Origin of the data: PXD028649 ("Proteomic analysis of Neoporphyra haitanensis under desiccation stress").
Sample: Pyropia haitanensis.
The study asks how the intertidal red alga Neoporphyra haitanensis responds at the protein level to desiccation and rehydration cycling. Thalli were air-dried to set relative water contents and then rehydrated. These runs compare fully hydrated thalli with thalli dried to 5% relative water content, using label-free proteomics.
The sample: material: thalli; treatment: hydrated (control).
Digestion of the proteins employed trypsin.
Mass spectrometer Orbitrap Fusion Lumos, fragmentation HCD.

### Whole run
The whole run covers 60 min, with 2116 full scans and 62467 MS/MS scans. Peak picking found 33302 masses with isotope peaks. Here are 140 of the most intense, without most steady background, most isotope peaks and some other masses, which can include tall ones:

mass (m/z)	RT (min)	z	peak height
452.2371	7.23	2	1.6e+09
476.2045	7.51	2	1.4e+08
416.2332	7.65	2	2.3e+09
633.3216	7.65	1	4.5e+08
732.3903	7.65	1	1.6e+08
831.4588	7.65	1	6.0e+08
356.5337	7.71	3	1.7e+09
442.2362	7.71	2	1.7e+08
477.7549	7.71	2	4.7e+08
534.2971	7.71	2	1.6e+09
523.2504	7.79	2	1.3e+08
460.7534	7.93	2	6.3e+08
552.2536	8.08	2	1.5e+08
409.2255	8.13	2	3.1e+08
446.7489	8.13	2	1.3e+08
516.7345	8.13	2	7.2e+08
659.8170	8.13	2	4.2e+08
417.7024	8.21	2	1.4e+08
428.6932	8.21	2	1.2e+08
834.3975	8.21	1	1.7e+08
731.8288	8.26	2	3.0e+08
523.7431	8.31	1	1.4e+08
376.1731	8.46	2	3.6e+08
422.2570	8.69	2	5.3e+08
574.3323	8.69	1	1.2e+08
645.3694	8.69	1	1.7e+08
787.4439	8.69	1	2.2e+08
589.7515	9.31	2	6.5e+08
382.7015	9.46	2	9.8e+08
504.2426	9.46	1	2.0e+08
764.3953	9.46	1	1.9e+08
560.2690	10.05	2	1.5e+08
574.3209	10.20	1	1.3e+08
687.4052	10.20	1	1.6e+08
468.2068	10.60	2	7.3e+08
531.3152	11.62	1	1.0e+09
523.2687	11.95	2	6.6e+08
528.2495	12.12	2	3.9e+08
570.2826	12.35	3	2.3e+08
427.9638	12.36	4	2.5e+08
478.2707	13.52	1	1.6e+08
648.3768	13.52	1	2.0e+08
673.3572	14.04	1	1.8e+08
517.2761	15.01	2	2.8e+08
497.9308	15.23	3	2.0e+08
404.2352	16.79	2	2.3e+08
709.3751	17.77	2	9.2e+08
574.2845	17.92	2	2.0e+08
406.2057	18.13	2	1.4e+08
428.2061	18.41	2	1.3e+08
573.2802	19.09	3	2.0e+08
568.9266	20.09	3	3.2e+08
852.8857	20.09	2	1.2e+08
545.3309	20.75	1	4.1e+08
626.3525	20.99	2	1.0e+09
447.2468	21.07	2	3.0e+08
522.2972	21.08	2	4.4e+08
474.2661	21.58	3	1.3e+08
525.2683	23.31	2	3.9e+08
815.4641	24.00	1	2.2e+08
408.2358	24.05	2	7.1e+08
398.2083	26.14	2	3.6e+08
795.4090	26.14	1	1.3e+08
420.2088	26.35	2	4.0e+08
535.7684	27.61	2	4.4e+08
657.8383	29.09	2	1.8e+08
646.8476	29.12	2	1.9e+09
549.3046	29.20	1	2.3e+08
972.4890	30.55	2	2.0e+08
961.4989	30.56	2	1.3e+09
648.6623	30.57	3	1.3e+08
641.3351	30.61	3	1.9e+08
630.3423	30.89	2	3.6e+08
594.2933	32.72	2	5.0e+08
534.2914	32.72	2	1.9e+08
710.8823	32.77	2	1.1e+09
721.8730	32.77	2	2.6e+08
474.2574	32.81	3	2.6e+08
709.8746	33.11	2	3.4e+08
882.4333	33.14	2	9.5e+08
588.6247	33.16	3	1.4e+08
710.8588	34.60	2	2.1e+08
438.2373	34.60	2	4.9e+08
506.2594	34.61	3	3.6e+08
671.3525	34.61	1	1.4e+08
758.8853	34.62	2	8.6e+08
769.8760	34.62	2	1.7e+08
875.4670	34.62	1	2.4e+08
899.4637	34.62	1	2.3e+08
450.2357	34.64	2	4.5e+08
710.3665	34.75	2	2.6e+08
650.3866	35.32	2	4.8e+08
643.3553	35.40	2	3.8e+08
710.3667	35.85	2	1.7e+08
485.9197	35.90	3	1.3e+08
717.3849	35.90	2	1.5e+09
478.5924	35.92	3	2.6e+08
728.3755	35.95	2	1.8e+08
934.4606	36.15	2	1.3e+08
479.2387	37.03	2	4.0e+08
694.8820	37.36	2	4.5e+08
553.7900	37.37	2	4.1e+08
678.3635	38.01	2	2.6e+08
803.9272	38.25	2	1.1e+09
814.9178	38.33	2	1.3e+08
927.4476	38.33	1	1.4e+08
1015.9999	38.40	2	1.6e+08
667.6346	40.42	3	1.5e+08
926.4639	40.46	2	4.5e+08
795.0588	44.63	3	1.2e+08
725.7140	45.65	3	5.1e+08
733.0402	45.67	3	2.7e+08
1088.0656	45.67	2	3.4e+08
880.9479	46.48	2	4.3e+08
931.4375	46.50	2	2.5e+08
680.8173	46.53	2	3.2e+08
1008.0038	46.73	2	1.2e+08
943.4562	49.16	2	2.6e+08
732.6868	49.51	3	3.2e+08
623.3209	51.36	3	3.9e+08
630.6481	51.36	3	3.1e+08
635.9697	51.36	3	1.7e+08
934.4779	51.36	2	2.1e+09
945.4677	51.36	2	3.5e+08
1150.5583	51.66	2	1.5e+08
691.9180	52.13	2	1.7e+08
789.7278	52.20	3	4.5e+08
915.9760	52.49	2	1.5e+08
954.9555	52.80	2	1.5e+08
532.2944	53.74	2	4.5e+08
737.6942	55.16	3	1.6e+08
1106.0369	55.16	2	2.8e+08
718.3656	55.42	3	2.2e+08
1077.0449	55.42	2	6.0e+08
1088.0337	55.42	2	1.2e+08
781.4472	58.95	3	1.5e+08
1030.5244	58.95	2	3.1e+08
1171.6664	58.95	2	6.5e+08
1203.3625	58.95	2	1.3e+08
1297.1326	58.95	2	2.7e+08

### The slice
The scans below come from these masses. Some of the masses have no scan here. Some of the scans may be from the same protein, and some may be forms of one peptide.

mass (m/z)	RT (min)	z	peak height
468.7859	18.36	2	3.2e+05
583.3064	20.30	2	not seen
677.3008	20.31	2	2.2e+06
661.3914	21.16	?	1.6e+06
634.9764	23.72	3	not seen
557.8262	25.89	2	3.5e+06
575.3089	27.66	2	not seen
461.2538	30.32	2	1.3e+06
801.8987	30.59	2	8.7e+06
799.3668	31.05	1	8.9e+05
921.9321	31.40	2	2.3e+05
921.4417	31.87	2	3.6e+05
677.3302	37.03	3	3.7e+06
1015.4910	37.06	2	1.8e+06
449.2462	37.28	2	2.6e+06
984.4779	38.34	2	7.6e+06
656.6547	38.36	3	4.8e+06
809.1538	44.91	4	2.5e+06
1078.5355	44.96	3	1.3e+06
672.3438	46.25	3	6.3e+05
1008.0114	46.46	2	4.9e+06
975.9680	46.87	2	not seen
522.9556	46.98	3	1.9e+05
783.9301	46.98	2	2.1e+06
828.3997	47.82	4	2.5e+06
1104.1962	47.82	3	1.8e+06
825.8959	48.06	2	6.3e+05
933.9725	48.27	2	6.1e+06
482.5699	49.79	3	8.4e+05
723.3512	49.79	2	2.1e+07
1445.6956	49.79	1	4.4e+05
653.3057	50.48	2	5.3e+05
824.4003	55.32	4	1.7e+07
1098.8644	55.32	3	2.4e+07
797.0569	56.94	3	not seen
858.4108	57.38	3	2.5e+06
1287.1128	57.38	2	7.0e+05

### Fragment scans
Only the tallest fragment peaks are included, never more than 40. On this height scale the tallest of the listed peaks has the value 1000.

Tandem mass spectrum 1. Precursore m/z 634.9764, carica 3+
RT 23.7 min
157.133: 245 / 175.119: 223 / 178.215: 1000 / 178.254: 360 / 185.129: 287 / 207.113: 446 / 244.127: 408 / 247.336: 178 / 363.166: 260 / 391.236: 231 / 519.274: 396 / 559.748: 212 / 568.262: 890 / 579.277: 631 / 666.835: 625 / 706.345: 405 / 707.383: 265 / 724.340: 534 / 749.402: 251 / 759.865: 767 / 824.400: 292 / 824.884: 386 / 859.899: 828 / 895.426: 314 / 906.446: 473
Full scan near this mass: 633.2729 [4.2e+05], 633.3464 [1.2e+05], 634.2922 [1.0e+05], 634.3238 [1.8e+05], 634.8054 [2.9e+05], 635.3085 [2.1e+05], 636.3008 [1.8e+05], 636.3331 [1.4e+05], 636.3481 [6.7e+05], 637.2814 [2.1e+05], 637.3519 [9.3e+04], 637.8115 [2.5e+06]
Explained peaks:
y15++: 859.899
y13++: 759.865
y11++: 666.835
y12++: 724.340
y4: 519.274
y16++: 895.426
y14++: 824.400
b2: 185.129
a2: 157.133
y1: 175.119
Leading candidate: LAAEADGRPPQYDGTWR - 90%
Source protein: Uncharacterized protein (I4F81_003858, A0ACC3BTB3, Pyropia yezoensis)

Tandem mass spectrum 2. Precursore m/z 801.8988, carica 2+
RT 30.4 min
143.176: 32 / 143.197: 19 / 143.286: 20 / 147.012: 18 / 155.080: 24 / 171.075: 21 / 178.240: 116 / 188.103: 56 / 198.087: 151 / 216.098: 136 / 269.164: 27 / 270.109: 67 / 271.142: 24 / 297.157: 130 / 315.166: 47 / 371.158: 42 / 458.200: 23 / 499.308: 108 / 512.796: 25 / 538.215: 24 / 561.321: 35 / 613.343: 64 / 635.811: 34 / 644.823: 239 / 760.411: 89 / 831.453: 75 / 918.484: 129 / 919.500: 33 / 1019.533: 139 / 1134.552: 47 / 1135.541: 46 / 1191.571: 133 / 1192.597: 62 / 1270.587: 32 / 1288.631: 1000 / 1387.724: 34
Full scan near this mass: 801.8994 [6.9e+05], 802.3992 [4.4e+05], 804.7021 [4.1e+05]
Explained peaks:
y13: 1288.631
y13++: 644.823
b2-H2O: 198.087
y10: 1019.533
b2: 216.098
y12: 1191.571
b3-H2O: 297.157
y9: 918.484
y5: 499.308
y7: 760.411
y8: 831.453
int. PGD: 270.109
y6: 613.343
a2: 188.103
y11: 1134.552
b3: 315.166
int. PGDT: 371.158
y13-H2O++: 635.811
y14: 1387.724
Leading candidate: NTVPGDTSAFNPGGIR - 99%
Source protein: glycine hydroxymethyltransferase (A0A344TAZ9, Pyropia haitanensis)

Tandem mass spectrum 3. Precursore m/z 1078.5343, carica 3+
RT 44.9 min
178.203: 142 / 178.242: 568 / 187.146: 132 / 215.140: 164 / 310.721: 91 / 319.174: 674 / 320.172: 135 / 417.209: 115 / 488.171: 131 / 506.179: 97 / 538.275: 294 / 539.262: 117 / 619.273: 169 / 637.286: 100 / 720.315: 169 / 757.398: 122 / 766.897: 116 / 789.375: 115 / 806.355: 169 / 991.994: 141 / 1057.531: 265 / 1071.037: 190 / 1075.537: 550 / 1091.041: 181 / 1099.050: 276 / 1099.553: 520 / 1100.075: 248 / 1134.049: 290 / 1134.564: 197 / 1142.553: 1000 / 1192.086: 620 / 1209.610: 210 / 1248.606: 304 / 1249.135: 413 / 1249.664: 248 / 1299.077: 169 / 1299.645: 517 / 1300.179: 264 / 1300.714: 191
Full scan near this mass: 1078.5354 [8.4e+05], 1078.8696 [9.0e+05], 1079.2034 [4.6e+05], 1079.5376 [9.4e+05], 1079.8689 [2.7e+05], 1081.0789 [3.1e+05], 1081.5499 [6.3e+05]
Explained peaks:
y22++: 1142.553
y3: 319.174
y10: 1075.537
y21++ 13C: 1099.553
y10++: 538.275
y22-NH3++: 1134.049
y21++: 1099.050
y10-H2O: 1057.531
b21-H2O++: 1071.037
b6-H2O: 619.273
y8: 806.355
b2: 215.140
a2: 187.146
b6: 637.286
Leading candidate: LTSDGYTLVSGGTSNHLQLVDLRPSGMDGSR - 90%
Source protein: glycine hydroxymethyltransferase (A0A344TAZ9, Pyropia haitanensis)

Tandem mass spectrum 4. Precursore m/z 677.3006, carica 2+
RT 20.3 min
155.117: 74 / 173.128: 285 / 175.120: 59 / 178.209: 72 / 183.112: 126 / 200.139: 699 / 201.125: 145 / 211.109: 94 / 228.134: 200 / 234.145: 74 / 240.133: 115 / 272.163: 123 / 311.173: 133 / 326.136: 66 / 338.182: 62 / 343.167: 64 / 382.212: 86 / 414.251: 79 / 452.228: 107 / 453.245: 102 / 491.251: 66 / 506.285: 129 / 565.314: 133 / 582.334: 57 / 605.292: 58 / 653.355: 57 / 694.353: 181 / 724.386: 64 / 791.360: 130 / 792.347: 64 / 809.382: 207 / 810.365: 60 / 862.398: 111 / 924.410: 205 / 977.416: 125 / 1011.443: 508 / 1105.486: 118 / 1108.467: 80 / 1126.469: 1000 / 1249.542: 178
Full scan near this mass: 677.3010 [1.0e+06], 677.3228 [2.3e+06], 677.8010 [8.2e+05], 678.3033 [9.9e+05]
Explained peaks:
y9: 1126.469
a2: 200.139
y8: 1011.443
y6: 809.382
y7: 924.410
b2: 228.134
y5: 694.353
y4: 565.314
y6-H2O: 791.360
y3: 452.228
b2-NH3: 211.109
y9-H2O: 1108.467
b3-NH3: 326.136
b3: 343.167
y6-NH3: 792.347
y2: 338.182
y1: 175.120
Leading candidate: NLDSDDEINYR - 99%
Source protein: Uncharacterized protein (I4F81_002242, A0ACC3BPU9, Pyropia yezoensis)

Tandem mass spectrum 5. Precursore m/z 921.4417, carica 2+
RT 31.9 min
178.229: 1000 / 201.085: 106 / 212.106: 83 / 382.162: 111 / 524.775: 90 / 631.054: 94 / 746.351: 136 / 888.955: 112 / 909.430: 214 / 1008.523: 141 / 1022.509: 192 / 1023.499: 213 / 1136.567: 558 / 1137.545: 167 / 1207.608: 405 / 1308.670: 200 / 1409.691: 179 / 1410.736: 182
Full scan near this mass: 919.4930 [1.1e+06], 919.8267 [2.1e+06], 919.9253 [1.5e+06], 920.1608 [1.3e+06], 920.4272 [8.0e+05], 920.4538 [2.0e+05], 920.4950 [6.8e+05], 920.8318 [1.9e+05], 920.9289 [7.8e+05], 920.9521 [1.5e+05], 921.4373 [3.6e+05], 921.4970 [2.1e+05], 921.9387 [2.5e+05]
Explained peaks:
y11: 1136.567
y12: 1207.608
y8: 909.430
y13: 1308.670
y14: 1409.691
y9: 1008.523
b2: 201.085
Leading candidate: AEMTTTAGAVYLTENGGR - 90%
Source protein: Uncharacterized protein (I4F81_002242, A0ACC3BPU9, Pyropia yezoensis)

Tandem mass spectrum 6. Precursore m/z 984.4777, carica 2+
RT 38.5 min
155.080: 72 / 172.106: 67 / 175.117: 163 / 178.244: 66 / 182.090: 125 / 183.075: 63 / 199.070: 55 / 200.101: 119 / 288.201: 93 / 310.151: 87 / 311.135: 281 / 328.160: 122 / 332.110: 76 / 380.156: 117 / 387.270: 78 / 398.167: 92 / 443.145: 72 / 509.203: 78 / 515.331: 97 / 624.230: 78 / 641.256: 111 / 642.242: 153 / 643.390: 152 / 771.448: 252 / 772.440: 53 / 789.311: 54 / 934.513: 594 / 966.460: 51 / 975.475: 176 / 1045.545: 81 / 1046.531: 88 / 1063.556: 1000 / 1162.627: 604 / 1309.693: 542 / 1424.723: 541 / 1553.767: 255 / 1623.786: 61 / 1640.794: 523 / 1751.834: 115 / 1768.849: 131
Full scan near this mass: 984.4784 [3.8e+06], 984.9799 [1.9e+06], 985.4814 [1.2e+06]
Explained peaks:
y8: 1063.556
y9: 1162.627
y7: 934.513
y10: 1309.693
y11: 1424.723
y13: 1640.794
b3-NH3: 311.135
y12: 1553.767
y6: 771.448
p-H2O++: 975.475
y1: 175.117
b6-NH3: 642.242
y5: 643.390
y14: 1768.849
b2-H2O: 182.090
b3: 328.160
b2: 200.101
y14-NH3: 1751.834
b6-H2O: 641.256
y4: 515.331
y2: 288.201
b4-NH3: 398.167
y8-NH3: 1046.531
b3-H2O: 310.151
y8-H2O: 1045.545
y3: 387.270
int. SED: 332.110
a2: 172.106
b2-NH3: 183.075
y13-NH3: 1623.786
b7-NH3: 789.311
Leading candidate: QAQSEDFVEYQQQVLR - 99%
Source protein: glycine hydroxymethyltransferase (A0A344TAZ9, Pyropia haitanensis)

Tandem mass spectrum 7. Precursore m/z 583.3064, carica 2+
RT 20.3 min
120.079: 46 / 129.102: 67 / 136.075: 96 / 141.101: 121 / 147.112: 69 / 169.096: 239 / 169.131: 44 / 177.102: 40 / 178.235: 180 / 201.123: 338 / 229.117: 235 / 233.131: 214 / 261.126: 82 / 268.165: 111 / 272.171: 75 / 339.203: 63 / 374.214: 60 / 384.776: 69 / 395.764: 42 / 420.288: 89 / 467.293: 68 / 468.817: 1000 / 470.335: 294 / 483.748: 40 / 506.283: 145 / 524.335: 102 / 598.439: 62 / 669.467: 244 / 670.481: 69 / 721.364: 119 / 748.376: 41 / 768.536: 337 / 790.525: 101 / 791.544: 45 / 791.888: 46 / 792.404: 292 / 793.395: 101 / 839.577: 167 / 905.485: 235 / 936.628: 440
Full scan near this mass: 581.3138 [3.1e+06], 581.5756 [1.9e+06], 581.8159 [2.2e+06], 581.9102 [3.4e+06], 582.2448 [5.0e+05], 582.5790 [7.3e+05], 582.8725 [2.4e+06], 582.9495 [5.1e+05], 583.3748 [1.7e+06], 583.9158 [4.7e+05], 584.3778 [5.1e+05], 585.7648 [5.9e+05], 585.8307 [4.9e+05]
Explained peaks:
y8: 792.404
y9: 905.485
a2: 233.131
y7: 721.364
imm. Y: 136.075
b2: 261.126
y2: 272.171
b3: 374.214
Leading candidate: M[Oxidation]IIAGASAYPR - 90%
Source protein: glycine hydroxymethyltransferase (A0A344TAZ9, Pyropia haitanensis)

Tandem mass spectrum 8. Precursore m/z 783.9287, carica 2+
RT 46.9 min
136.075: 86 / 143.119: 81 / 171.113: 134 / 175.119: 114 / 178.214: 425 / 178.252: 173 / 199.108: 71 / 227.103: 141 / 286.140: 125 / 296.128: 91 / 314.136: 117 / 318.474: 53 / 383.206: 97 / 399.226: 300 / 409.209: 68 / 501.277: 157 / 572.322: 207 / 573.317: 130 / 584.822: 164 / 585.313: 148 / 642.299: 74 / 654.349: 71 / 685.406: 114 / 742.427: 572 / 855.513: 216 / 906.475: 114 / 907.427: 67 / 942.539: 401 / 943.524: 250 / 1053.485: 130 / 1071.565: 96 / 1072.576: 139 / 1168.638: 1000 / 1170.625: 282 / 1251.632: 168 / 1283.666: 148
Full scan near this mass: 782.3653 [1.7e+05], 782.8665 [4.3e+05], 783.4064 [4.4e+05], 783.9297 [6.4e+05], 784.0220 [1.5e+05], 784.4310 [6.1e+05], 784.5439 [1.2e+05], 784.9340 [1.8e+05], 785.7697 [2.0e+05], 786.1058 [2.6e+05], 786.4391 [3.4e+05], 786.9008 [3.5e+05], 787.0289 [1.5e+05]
Explained peaks:
y11: 1168.638
y7: 742.427
y9: 942.539
b4: 399.226
y8: 855.513
y5: 572.322
y11++: 584.822
y4: 501.277
y12: 1283.666
int. PE: 227.103
b2: 171.113
int. GLD: 286.140
int. PES: 314.136
y1: 175.119
y6: 685.406
y3-NH3: 383.206
y10: 1071.565
int. PES-H2O: 296.128
a2: 143.119
int. TP: 199.108
Leading candidate: IGLDPESLGLATPQR - 99%
Source protein: Photosystem II extrinsic protein V (psbV, Q8WKF2, Pyropia yezoensis)

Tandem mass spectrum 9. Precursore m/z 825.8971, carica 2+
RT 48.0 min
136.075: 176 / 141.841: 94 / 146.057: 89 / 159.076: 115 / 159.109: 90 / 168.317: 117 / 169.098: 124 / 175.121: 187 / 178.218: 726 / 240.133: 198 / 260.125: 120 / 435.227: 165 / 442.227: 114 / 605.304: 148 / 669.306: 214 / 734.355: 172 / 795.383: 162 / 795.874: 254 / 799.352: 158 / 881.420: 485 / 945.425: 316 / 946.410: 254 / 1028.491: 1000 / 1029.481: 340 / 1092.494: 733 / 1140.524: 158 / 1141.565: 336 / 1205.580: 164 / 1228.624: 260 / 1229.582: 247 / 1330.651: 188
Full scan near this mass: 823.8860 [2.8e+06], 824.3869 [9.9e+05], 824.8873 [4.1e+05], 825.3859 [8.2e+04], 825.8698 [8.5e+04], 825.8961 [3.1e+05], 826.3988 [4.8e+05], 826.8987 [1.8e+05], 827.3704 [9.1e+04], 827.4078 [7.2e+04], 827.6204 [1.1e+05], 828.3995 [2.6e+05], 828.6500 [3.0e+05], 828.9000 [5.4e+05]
Explained peaks:
y8-CH4SO: 1028.491
y8: 1092.494
y7-CH4SO: 881.420
y7: 945.425
y5: 669.306
y1: 175.121
imm. Y: 136.075
y6-CH4SO: 734.355
y9: 1205.580
b2-H2O: 169.098
int. SAT: 260.125
Leading candidate: VSATSIFFESM[Oxidation]PYR - 90%
Source protein: glycine hydroxymethyltransferase (A0A344TAZ9, Pyropia haitanensis)

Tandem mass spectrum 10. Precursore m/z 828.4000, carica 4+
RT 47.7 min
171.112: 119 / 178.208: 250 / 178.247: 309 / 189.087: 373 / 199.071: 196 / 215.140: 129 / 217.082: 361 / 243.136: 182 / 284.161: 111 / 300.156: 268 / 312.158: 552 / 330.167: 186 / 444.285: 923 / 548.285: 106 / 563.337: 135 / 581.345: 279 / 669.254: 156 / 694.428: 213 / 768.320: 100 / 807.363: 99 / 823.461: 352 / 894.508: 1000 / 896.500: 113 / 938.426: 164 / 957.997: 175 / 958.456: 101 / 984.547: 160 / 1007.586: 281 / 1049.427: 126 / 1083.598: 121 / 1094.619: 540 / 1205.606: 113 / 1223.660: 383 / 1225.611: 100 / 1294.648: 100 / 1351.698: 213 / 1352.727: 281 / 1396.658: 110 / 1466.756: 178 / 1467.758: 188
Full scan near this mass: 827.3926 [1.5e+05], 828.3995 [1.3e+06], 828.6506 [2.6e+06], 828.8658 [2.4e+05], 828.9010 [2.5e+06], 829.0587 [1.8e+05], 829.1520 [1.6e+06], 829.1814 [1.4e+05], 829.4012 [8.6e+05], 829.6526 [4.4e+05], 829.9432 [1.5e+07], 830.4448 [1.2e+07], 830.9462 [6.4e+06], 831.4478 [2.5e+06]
Explained peaks:
y8: 894.508
y4: 444.285
b3-H2O: 312.158
y10: 1094.619
y11: 1223.660
a2: 189.087
b2: 217.082
y7: 823.461
y9: 1007.586
y5: 581.345
int. IEG: 300.156
y13: 1351.698
y6: 694.428
b2-H2O: 199.071
y14 13C: 1467.758
b3: 330.167
int. IE: 243.136
y14: 1466.756
y5-H2O: 563.337
int. TI: 215.140
int. GL: 171.112
b12: 1396.658
Leading candidate: DTIEGLVDYM[Oxidation]KDPTSYDGAESIAELHPSIK - 90%
Source protein: Photosystem II extrinsic protein V (psbV, Q8WKF2, Pyropia yezoensis)

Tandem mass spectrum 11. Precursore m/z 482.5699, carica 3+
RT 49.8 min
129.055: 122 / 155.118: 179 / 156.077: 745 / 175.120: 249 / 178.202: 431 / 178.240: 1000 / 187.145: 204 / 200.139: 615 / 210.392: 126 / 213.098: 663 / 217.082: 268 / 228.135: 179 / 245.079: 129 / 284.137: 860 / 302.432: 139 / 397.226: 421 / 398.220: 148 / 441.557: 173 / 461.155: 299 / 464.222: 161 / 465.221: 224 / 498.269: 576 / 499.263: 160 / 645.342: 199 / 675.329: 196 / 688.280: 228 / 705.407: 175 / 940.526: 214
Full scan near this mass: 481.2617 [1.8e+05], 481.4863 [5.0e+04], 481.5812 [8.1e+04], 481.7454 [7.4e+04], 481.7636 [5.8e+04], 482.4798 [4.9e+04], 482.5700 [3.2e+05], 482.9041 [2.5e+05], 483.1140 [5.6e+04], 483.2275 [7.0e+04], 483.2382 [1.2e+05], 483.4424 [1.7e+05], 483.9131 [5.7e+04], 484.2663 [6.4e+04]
Explained peaks:
y3: 284.137
y1: 156.077
y2: 213.098
a2: 200.139
y5: 498.269
y4: 397.226
int. TDED: 461.155
int. TD: 217.082
b6: 688.280
y6: 645.342
b2: 228.135
int. DE: 245.079
Leading candidate: NLTDEDLFTIAGH - 99%
Source protein: Photosystem II extrinsic protein V (psbV, Q8WKF2, Pyropia yezoensis)

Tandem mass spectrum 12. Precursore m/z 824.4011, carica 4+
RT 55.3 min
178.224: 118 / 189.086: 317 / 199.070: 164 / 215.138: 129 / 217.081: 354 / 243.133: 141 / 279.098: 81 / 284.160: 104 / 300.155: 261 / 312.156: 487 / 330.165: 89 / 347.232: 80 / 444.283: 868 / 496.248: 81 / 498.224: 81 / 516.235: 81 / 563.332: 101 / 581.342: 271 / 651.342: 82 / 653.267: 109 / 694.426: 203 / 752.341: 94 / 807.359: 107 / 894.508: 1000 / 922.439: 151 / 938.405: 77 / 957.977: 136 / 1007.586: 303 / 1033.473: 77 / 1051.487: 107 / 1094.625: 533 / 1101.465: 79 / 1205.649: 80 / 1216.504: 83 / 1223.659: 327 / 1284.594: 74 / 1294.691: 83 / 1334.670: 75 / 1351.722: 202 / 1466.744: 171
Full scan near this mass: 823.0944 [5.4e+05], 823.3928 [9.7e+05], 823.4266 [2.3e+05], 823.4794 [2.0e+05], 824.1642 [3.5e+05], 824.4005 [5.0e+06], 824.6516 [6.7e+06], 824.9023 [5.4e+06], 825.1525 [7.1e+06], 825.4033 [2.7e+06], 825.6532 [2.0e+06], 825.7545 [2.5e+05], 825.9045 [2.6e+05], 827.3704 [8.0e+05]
Relative to scan 10, this peptide measures about 16.00 Da lighter. Shared peaks include that scan's y5, y6, y8, y9, y10, y11, y13 and y14.
Explained peaks:
y8: 894.508
y4: 444.283
y10: 1094.625
b3-H2O: 312.156
b2: 217.081
y11: 1223.659
a2: 189.086
y9: 1007.586
y5: 581.342
int. IEG: 300.155
y6: 694.426
y13: 1351.722
y14: 1466.744
b2-H2O: 199.070
int. IE: 243.133
y18++: 957.977
int. TI: 215.138
y5-H2O: 563.332
b3: 330.165
y12: 1294.691
int. DY: 279.098
b5-H2O: 498.224
b5: 516.235
y11-H2O: 1205.649
y3: 347.232
y13-NH3: 1334.670
Leading candidate: DTIEGLVDYMKDPTSYDGAESIAELHPSIK - 99%
Source protein: Photosystem II extrinsic protein V (psbV, Q8WKF2, Pyropia yezoensis)

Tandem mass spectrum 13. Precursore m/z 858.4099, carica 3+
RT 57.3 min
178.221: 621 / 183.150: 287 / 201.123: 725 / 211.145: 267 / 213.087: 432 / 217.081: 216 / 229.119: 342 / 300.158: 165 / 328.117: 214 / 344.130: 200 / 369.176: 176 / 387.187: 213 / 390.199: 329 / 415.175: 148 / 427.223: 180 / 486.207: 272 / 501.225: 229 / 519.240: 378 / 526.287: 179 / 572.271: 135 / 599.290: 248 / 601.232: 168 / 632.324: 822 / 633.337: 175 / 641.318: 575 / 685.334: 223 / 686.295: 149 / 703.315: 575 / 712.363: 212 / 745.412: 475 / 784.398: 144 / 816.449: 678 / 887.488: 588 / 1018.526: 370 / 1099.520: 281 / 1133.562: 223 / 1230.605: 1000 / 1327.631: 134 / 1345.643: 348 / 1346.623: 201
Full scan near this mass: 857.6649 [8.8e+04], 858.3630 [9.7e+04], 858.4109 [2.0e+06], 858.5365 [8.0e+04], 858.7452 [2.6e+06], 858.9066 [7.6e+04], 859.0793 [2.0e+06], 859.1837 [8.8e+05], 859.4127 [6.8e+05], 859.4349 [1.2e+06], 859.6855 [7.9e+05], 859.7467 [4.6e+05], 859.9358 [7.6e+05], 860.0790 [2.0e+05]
Explained peaks:
y11: 1230.605
y5: 632.324
a2: 201.123
y7: 816.449
y8: 887.488
int. PLSEVD: 641.318
b7: 703.315
y6: 745.412
int. DP: 213.087
y4: 519.240
y9: 1018.526
y12: 1345.643
b2: 229.119
y3: 390.199
int. PL-CO: 183.150
int. PL: 211.145
int. PDMAAI: 599.290
y4-H2O: 501.225
y10: 1133.562
int. SE: 217.081
int. DPD: 328.117
b4: 387.187
int. PDM: 344.130
int. PLSE: 427.223
int. PLSEV: 526.287
b4-H2O: 369.176
b3: 300.158
y12-H2O: 1327.631
Leading candidate: DIASMNAPLSEVDPDMAAIIENEK - 99%
Source protein: glycine hydroxymethyltransferase (A0A344TAZ9, Pyropia haitanensis)

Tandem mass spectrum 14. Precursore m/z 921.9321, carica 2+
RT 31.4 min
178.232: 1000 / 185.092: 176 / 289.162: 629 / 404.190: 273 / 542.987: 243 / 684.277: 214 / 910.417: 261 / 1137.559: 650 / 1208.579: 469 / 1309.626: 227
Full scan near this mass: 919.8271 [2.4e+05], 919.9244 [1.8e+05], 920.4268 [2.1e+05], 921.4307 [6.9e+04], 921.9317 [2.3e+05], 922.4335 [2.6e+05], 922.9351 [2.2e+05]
Against scan 5, this peptide measures about 0.98 Da heavier. Shifted by that mass: scan 5's y8 to 910.417, y11 to 1137.559, y12 to 1208.579, y13 to 1309.626.
Explained peaks:
y11: 1137.559
y3: 289.162
y12: 1208.579
y4: 404.190
y8: 910.417
y13: 1309.626
Leading candidate: AEMTTTAGAVYLTEN[Deamidated]GGR - 90%
Source protein: Uncharacterized protein (I4F81_002242, A0ACC3BPU9, Pyropia yezoensis)

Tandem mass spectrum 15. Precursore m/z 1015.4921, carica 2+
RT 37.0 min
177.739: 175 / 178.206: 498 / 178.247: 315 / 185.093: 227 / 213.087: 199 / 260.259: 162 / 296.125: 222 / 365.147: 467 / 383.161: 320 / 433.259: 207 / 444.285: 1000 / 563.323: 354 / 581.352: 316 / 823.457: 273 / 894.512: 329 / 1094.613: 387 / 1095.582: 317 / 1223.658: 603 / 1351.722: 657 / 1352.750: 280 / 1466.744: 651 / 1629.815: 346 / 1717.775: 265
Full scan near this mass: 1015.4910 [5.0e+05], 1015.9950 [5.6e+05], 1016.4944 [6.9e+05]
Against scan 12, the neutral mass is about 1264.61 Da lighter. The peaks in common include that scan's y4, y5, y8, y10, y11, y13 and y14.
Explained peaks:
y4: 444.285
y13: 1351.722
y14: 1466.744
y11: 1223.658
y10: 1094.613
y5-H2O: 563.323
y15: 1629.815
y8: 894.512
b4-H2O: 383.161
y5: 581.352
y7: 823.457
a2: 185.093
b3-H2O: 296.125
b2: 213.087
Leading candidate: DPTSYDGAESIAELHPSIK - 99%
Source protein: Photosystem II extrinsic protein V (psbV, Q8WKF2, Pyropia yezoensis)

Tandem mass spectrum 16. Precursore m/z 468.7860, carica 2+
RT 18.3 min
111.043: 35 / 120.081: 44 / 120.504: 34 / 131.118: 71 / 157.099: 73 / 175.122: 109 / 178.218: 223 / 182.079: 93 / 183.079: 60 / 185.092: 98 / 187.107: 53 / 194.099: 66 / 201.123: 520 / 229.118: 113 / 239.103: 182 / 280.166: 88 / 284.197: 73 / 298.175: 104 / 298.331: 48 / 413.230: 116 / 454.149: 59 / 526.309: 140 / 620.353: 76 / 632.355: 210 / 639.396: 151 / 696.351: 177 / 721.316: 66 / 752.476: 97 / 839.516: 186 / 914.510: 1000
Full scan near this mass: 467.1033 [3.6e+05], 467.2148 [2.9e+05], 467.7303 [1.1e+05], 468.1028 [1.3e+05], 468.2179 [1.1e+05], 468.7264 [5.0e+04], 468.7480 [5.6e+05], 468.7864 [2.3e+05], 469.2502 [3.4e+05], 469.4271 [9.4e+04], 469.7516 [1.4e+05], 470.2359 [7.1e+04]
Explained peaks:
y7: 839.516
y5: 639.396
y4: 526.309
y3: 413.230
y1: 175.122
b3: 298.175
b2: 185.092
y6: 752.476
b3-H2O: 280.166
a2: 157.099
Leading candidate: PSLLIHTR - 99%
Source protein: Uncharacterized protein (I4F81_002242, A0ACC3BPU9, Pyropia yezoensis)

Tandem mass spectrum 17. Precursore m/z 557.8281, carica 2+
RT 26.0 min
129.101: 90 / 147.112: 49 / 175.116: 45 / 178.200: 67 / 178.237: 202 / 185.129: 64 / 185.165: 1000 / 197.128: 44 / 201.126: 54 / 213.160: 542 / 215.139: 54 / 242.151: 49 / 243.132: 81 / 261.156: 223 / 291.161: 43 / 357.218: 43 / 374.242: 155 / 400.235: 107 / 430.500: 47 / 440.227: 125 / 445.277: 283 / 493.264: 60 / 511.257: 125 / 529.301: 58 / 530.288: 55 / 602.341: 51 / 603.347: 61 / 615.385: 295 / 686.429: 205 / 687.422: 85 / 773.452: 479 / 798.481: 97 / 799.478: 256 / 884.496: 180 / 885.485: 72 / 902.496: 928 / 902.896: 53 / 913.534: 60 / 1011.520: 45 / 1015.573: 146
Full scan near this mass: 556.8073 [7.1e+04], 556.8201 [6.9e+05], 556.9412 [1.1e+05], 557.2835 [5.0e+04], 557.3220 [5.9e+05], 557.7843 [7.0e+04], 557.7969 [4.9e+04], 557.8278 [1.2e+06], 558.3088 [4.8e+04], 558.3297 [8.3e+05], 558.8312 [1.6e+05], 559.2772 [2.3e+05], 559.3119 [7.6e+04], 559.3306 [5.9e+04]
Explained peaks:
a2: 185.165
y9: 902.496
b2: 213.160
y8: 773.452
y6: 615.385
y4: 445.277
y2: 261.156
y7: 686.429
y9-H2O: 884.496
y3: 374.242
y10: 1015.573
y1-H2O: 129.101
int. LE: 243.132
int. IA: 185.129
int. LE-CO: 215.139
y1: 147.112
int. AGI: 242.151
y3-NH3: 357.218
Leading candidate: VLESAGIALNK - 99%
Source protein: glycine hydroxymethyltransferase (A0A344TAZ9, Pyropia haitanensis)

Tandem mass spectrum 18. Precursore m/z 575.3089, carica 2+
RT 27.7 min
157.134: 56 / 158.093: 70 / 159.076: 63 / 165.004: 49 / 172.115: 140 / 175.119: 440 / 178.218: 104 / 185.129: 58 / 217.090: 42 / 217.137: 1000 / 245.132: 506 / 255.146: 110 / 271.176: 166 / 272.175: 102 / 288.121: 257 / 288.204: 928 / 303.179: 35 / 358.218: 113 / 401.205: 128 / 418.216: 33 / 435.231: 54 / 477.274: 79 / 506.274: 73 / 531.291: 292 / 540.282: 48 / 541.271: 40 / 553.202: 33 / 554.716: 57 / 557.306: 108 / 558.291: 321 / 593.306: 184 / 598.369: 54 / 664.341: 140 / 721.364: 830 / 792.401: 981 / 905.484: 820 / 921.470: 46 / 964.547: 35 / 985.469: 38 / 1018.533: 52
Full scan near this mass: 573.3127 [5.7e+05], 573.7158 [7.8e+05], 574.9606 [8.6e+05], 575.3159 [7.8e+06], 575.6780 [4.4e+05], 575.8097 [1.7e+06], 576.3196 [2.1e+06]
Compared with scan 7, this peptide measures about 16.00 Da lighter. Shared peaks include scan 7's y2, y7, y8 and y9. Moved by the same mass: that scan's b2 to 245.132, b3 to 358.218.
Explained peaks:
a2: 217.137
y8: 792.401
y7: 721.364
y9: 905.484
b2: 245.132
y1: 175.119
y5: 593.306
y6: 664.341
b3: 358.218
y2-NH3: 255.146
b6: 557.306
y2: 272.175
y4: 506.274
y1-NH3: 158.093
int. AS: 159.076
int. IA: 185.129
int. IA-CO: 157.134
y3: 435.231
y3-NH3: 418.216
Leading candidate: MIIAGASAYPR - 99%
Source protein: glycine hydroxymethyltransferase (A0A344TAZ9, Pyropia haitanensis)

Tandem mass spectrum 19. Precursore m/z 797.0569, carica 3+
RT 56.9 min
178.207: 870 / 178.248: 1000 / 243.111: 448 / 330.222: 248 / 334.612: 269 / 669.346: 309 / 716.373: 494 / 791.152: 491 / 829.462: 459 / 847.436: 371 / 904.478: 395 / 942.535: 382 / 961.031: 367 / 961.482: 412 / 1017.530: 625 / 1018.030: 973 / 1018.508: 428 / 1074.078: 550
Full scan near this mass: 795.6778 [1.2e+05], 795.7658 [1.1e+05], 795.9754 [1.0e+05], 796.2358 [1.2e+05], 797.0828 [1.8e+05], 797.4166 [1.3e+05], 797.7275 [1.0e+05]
Explained peaks: -
Leading candidate: no peptide assigned

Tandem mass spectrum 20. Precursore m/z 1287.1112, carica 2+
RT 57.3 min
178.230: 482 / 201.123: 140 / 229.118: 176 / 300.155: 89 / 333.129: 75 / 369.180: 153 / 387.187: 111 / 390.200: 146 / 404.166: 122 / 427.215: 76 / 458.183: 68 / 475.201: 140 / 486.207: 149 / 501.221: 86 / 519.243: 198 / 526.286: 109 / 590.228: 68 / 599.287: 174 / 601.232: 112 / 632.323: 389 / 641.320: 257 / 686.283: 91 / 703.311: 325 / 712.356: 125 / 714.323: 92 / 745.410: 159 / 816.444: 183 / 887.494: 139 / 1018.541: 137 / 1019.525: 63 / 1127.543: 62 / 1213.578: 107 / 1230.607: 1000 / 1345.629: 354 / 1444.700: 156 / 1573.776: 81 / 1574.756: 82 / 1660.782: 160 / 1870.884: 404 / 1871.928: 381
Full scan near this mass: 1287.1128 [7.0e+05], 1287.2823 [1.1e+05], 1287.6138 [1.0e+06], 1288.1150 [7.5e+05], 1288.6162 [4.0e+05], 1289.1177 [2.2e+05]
Same neutral mass as scan 13, in a different charge state and at about the same time. Recurring here: that scan's y4, y5, y6, y7, y8, y9, y11 and y12.
Explained peaks:
y11: 1230.607
y17: 1870.884
y5: 632.323
y12: 1345.629
b7: 703.311
y4: 519.243
y7: 816.444
b2: 229.118
int. PDMAAI: 599.287
y15: 1660.782
y6: 745.410
y13: 1444.700
b4-H2O: 369.180
y3: 390.200
a2: 201.123
y8: 887.494
y9: 1018.541
b4: 387.187
int. PLSEV: 526.286
y11-NH3: 1213.578
b7-NH3: 686.283
b3: 300.155
Leading candidate: DIASMNAPLSEVDPDMAAIIENEK - 99%
Source protein: glycine hydroxymethyltransferase (A0A344TAZ9, Pyropia haitanensis)

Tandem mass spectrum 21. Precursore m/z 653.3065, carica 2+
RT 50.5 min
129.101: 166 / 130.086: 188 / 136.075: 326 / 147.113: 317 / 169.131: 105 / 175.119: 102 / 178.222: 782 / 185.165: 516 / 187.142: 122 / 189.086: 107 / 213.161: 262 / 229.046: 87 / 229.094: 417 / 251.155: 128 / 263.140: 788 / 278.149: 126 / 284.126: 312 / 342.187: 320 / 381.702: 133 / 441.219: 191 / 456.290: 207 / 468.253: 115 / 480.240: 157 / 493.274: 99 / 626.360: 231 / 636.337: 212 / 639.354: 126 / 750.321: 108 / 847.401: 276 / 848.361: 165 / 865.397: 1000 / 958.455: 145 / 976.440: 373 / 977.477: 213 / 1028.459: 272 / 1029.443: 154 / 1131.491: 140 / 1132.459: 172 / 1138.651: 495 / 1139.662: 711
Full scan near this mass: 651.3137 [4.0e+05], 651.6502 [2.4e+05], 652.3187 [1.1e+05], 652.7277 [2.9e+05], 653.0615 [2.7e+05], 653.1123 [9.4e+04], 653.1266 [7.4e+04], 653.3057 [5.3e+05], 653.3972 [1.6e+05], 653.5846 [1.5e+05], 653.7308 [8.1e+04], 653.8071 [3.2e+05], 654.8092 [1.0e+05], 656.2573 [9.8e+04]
Explained peaks:
b8: 865.397
y8: 976.440
imm. Y: 136.075
y1: 147.113
y7: 847.401
b9: 1028.459
y3: 441.219
y1-NH3: 130.086
y1-H2O: 129.101
y2: 278.149
a2: 189.086
Leading candidate: DTIEGLVDYMK with a sodium ion in place of a proton (+21.982 Da) (unlocalised) - 90%
Source protein: Photosystem II extrinsic protein V (psbV, Q8WKF2, Pyropia yezoensis)

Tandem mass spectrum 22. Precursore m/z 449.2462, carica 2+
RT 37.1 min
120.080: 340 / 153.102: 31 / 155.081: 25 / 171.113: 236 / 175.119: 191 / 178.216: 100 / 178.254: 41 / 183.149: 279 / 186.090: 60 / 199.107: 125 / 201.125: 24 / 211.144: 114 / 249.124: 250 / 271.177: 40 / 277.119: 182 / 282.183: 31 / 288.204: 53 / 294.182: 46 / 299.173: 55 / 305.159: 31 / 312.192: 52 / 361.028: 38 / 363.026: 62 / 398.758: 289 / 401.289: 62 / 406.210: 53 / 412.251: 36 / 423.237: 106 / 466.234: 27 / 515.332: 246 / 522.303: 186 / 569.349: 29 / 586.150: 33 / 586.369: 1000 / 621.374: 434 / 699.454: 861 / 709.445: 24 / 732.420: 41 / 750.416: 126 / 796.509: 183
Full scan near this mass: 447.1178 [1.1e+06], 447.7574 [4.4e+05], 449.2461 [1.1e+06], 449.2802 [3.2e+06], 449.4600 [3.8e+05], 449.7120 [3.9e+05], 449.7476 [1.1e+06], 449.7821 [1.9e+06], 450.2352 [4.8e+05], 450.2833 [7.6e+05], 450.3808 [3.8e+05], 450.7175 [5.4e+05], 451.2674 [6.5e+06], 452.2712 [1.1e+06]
Explained peaks:
y5: 621.374
imm. F: 120.080
a2: 249.124
y1: 175.119
y4: 522.303
b2: 277.119
y6: 750.416
y3: 423.237
y3-NH3: 406.210
y2-NH3: 305.159
Leading candidate: FEVVTFR - 99%
Source protein: Uncharacterized protein (I4F81_002242, A0ACC3BPU9, Pyropia yezoensis)

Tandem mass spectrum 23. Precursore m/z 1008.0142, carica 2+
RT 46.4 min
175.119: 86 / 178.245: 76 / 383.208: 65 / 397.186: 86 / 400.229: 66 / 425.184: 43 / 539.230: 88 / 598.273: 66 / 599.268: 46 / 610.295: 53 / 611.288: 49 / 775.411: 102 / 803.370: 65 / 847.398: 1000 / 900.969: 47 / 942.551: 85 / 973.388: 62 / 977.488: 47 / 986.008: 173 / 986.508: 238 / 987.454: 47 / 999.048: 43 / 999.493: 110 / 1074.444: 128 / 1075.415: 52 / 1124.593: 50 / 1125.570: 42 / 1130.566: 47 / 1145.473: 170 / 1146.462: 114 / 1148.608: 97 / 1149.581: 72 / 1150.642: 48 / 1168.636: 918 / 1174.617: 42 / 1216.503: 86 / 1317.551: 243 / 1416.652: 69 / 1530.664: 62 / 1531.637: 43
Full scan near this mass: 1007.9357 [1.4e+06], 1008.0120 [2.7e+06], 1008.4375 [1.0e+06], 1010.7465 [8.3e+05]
Explained peaks:
b8: 847.398
y11: 1168.636
p-NH3++: 999.493
y1: 175.119
y9: 942.551
y3: 400.229
y3-NH3: 383.208
y11-H2O: 1150.642
Leading candidate: TNPNIGLDPESLGLATPQR, carrying a sodium ion in place of a proton (+21.982 Da) at an undetermined site - 30% / anything else - 70%
Source protein: Photosystem II extrinsic protein V (psbV, Q8WKF2, Pyropia yezoensis), if the peptide is right

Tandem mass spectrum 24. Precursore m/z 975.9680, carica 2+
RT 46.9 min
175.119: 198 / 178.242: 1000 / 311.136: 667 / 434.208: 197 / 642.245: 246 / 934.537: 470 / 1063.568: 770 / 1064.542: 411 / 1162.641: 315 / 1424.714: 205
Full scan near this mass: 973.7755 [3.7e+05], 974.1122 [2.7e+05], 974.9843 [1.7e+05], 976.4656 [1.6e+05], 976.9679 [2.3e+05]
Relative to scan 6, this peptide measures about 17.02 Da lighter. Shared peaks include scan 6's y1, y8, y9 and y11. Moved by the same mass: that scan's b3 to 311.136.
Explained peaks:
y8: 1063.568
b3: 311.136
y9: 1162.641
b6: 642.245
y11: 1424.714
y1: 175.119
Leading candidate: [Gln->pyro-Glu]-QAQSEDFVEYQQQVLR - 90%
Source protein: glycine hydroxymethyltransferase (A0A344TAZ9, Pyropia haitanensis)

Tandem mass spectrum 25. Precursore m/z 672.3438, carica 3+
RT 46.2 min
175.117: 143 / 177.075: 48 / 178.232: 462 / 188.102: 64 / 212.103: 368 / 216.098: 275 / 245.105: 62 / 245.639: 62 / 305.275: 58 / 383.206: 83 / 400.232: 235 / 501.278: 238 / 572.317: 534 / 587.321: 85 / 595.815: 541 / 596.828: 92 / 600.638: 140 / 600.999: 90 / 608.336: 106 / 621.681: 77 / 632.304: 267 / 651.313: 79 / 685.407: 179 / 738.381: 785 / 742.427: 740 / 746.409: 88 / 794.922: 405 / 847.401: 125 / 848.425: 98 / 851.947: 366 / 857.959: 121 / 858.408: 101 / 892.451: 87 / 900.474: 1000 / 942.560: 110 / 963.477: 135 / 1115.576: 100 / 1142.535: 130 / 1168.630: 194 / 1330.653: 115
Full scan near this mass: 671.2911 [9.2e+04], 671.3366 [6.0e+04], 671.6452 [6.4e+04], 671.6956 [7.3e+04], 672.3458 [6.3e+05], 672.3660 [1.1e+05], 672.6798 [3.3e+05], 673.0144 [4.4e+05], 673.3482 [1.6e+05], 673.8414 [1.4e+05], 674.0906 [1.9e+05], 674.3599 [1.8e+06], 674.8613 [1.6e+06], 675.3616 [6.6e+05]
Compared with scan 8, this peptide measures about 448.17 Da heavier. Recurring here: that scan's y1, y4, y5, y6, y7, y9 and y11. Moved by the same mass: that scan's b4 to 847.401 (b8 here).
Explained peaks:
y17++: 900.474
y14++: 738.381
y7: 742.427
y5: 572.317
y15++: 794.922
int. NP: 212.103
y16++: 851.947
b2: 216.098
int. PNIGLD[Cation:Na]: 632.304
y4: 501.278
y3: 400.232
y11: 1168.630
y6: 685.407
y1: 175.117
b11-H2O: 1142.535
b8: 847.401
b13: 1330.653
y9: 942.560
y3-NH3: 383.206
a2: 188.102
Leading candidate: TNPNIGLDPESLGLATPQR with a sodium ion in place of a proton (+21.982 Da) (unlocalised) - 90%
Source protein: Photosystem II extrinsic protein V (psbV, Q8WKF2, Pyropia yezoensis)

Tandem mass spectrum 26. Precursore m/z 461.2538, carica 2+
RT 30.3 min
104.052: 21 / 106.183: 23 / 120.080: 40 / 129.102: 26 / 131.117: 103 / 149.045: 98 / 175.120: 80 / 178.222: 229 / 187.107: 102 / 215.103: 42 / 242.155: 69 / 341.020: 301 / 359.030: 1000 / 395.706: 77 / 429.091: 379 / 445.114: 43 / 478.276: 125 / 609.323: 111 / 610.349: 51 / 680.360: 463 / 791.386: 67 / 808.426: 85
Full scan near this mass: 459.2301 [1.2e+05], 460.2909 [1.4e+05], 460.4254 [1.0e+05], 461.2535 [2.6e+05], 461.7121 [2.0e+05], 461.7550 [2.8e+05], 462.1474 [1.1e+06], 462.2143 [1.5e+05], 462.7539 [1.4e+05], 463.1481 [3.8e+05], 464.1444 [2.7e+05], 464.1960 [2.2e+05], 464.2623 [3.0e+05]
Explained peaks:
y6: 680.360
y4: 478.276
y5: 609.323
y7: 808.426
y1: 175.120
b2: 242.155
y7-NH3: 791.386
imm. F: 120.080
imm. M: 104.052
Leading candidate: IQAMGFVR - 99%
Source protein: Uncharacterized protein (I4F81_002242, A0ACC3BPU9, Pyropia yezoensis)

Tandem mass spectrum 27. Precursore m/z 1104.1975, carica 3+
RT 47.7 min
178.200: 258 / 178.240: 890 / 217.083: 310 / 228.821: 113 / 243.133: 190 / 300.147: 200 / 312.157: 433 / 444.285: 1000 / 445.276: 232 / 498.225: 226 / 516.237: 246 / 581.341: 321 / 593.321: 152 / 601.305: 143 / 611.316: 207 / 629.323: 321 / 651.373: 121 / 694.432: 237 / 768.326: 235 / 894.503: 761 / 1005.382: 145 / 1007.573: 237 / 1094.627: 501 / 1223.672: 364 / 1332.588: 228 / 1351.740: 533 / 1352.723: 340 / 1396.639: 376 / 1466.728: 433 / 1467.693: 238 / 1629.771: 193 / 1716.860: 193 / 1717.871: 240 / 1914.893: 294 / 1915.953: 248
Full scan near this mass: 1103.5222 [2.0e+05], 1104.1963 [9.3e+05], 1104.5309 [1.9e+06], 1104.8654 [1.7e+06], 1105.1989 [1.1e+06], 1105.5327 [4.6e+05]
Same neutral mass as scan 10, in a different charge state and at about the same time. Shared peaks include scan 10's y4, y5, y6, y8, y9, y10, y11 and y14.
Explained peaks:
y4: 444.285
y8: 894.503
y13: 1351.740
y10: 1094.627
b3-H2O: 312.157
y14: 1466.728
b12: 1396.639
y11: 1223.672
y5: 581.341
b6: 629.323
b2: 217.083
b5: 516.237
y16 13C: 1717.871
y9: 1007.573
y6: 694.432
b5-H2O: 498.225
b6-H2O: 611.316
y16: 1716.860
int. IE: 243.133
Leading candidate: DTIEGLVDYM[Oxidation]KDPTSYDGAESIAELHPSIK - 90%
Source protein: Photosystem II extrinsic protein V (psbV, Q8WKF2, Pyropia yezoensis)

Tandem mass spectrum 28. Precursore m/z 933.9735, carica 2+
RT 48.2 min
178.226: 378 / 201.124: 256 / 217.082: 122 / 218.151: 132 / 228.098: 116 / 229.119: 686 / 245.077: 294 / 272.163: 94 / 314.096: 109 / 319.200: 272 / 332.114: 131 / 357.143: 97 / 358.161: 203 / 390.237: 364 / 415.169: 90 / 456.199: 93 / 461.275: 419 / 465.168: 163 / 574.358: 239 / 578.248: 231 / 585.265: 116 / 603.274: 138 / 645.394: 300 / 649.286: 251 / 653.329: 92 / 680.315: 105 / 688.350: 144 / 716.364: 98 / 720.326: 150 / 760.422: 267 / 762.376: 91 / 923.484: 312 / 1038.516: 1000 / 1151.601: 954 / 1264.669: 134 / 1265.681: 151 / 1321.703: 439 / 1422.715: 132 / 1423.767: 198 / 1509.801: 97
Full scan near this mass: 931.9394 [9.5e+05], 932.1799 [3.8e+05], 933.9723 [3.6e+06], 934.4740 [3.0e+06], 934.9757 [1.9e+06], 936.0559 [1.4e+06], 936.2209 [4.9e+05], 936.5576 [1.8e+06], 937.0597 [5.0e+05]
Explained peaks:
y10: 1038.516
y11: 1151.601
b2: 229.119
y13: 1321.703
y5: 461.275
y4: 390.237
y9: 923.484
y7: 645.394
int. DE: 245.077
y3: 319.200
y8: 760.422
a2: 201.124
y6: 574.358
b3: 358.161
y12 13C: 1265.681
b6: 603.274
y12: 1264.669
y2: 218.151
int. ES: 217.082
y15: 1509.801
int. TGL: 272.163
Leading candidate: LDESTGLIDYDALAATAK - 99%
Source protein: glycine hydroxymethyltransferase (A0A344TAZ9, Pyropia haitanensis)

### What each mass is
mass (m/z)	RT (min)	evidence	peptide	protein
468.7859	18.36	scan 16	PSLLIHTR	Uncharacterized protein (A0ACC3BPU9)
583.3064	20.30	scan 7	M[Oxidation]IIAGASAYPR	glycine hydroxymethyltransferase (A0A344TAZ9)
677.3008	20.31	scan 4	NLDSDDEINYR	Uncharacterized protein (A0ACC3BPU9)
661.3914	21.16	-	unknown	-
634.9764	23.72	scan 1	LAAEADGRPPQYDGTWR	Uncharacterized protein (A0ACC3BTB3)
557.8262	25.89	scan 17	VLESAGIALNK	glycine hydroxymethyltransferase (A0A344TAZ9)
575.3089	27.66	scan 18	MIIAGASAYPR	glycine hydroxymethyltransferase (A0A344TAZ9)
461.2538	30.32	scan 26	IQAMGFVR	Uncharacterized protein (A0ACC3BPU9)
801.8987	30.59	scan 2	NTVPGDTSAFNPGGIR	glycine hydroxymethyltransferase (A0A344TAZ9)
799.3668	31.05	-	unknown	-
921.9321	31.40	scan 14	AEMTTTAGAVYLTEN[Deamidated]GGR	Uncharacterized protein (A0ACC3BPU9)
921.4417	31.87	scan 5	AEMTTTAGAVYLTENGGR	Uncharacterized protein (A0ACC3BPU9)
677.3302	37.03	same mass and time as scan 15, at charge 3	DPTSYDGAESIAELHPSIK	psbV
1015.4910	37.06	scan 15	DPTSYDGAESIAELHPSIK	psbV
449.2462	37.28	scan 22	FEVVTFR	Uncharacterized protein (A0ACC3BPU9)
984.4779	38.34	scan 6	QAQSEDFVEYQQQVLR	glycine hydroxymethyltransferase (A0A344TAZ9)
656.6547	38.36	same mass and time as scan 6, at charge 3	QAQSEDFVEYQQQVLR	glycine hydroxymethyltransferase (A0A344TAZ9)
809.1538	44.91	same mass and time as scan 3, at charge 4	LTSDGYTLVSGGTSNHLQLVDLRPSGMDGSR	glycine hydroxymethyltransferase (A0A344TAZ9)
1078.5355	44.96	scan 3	LTSDGYTLVSGGTSNHLQLVDLRPSGMDGSR	glycine hydroxymethyltransferase (A0A344TAZ9)
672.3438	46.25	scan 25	TNPNIGLDPESLGLATPQR plus a sodium ion in place of a proton (+21.982 Da), site not determined	psbV
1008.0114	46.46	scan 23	TNPNIGLDPESLGLATPQR plus a sodium ion in place of a proton (+21.982 Da), site not determined (only a guess)	psbV, if the peptide is right
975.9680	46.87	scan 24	[Gln->pyro-Glu]-QAQSEDFVEYQQQVLR	glycine hydroxymethyltransferase (A0A344TAZ9)
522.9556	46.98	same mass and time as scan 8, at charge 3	IGLDPESLGLATPQR	psbV
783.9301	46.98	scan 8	IGLDPESLGLATPQR	psbV
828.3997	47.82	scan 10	DTIEGLVDYM[Oxidation]KDPTSYDGAESIAELHPSIK	psbV
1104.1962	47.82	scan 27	DTIEGLVDYM[Oxidation]KDPTSYDGAESIAELHPSIK	psbV
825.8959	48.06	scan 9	VSATSIFFESM[Oxidation]PYR	glycine hydroxymethyltransferase (A0A344TAZ9)
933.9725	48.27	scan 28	LDESTGLIDYDALAATAK	glycine hydroxymethyltransferase (A0A344TAZ9)
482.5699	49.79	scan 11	NLTDEDLFTIAGH	psbV
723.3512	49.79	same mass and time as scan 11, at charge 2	NLTDEDLFTIAGH	psbV
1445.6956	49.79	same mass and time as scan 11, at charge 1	NLTDEDLFTIAGH	psbV
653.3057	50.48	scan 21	DTIEGLVDYMK plus a sodium ion in place of a proton (+21.982 Da), site not determined	psbV
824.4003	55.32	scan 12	DTIEGLVDYMKDPTSYDGAESIAELHPSIK	psbV
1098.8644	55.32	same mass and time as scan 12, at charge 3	DTIEGLVDYMKDPTSYDGAESIAELHPSIK	psbV
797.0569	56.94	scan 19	unknown	-
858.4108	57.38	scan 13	DIASMNAPLSEVDPDMAAIIENEK	glycine hydroxymethyltransferase (A0A344TAZ9)
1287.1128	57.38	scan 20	DIASMNAPLSEVDPDMAAIIENEK	glycine hydroxymethyltransferase (A0A344TAZ9)

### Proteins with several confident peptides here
- Scans 2, 3, 6, 7, 9, 13, 17, 18, 20, 24 and 28: 8 peptides of glycine hydroxymethyltransferase (A0A344TAZ9, Pyropia haitanensis). These scans cover residues 36-59, 178-209, 215-225, 335-350, 359-389 and 393-419 of its 497 residues.
- Scans 4, 5, 14, 16, 22 and 26: 5 peptides of Uncharacterized protein (I4F81_002242, A0ACC3BPU9, Pyropia yezoensis). These scans cover residues 185-202, 212-219, 249-266 and 340-347 of its 464 residues.
- Scans 8, 10, 11, 12, 15, 21, 25 and 27: 6 peptides of Photosystem II extrinsic protein V (psbV, Q8WKF2, Pyropia yezoensis). These scans cover residues 74-122 and 132-144 of its 163 residues. Scan 23 may belong here too.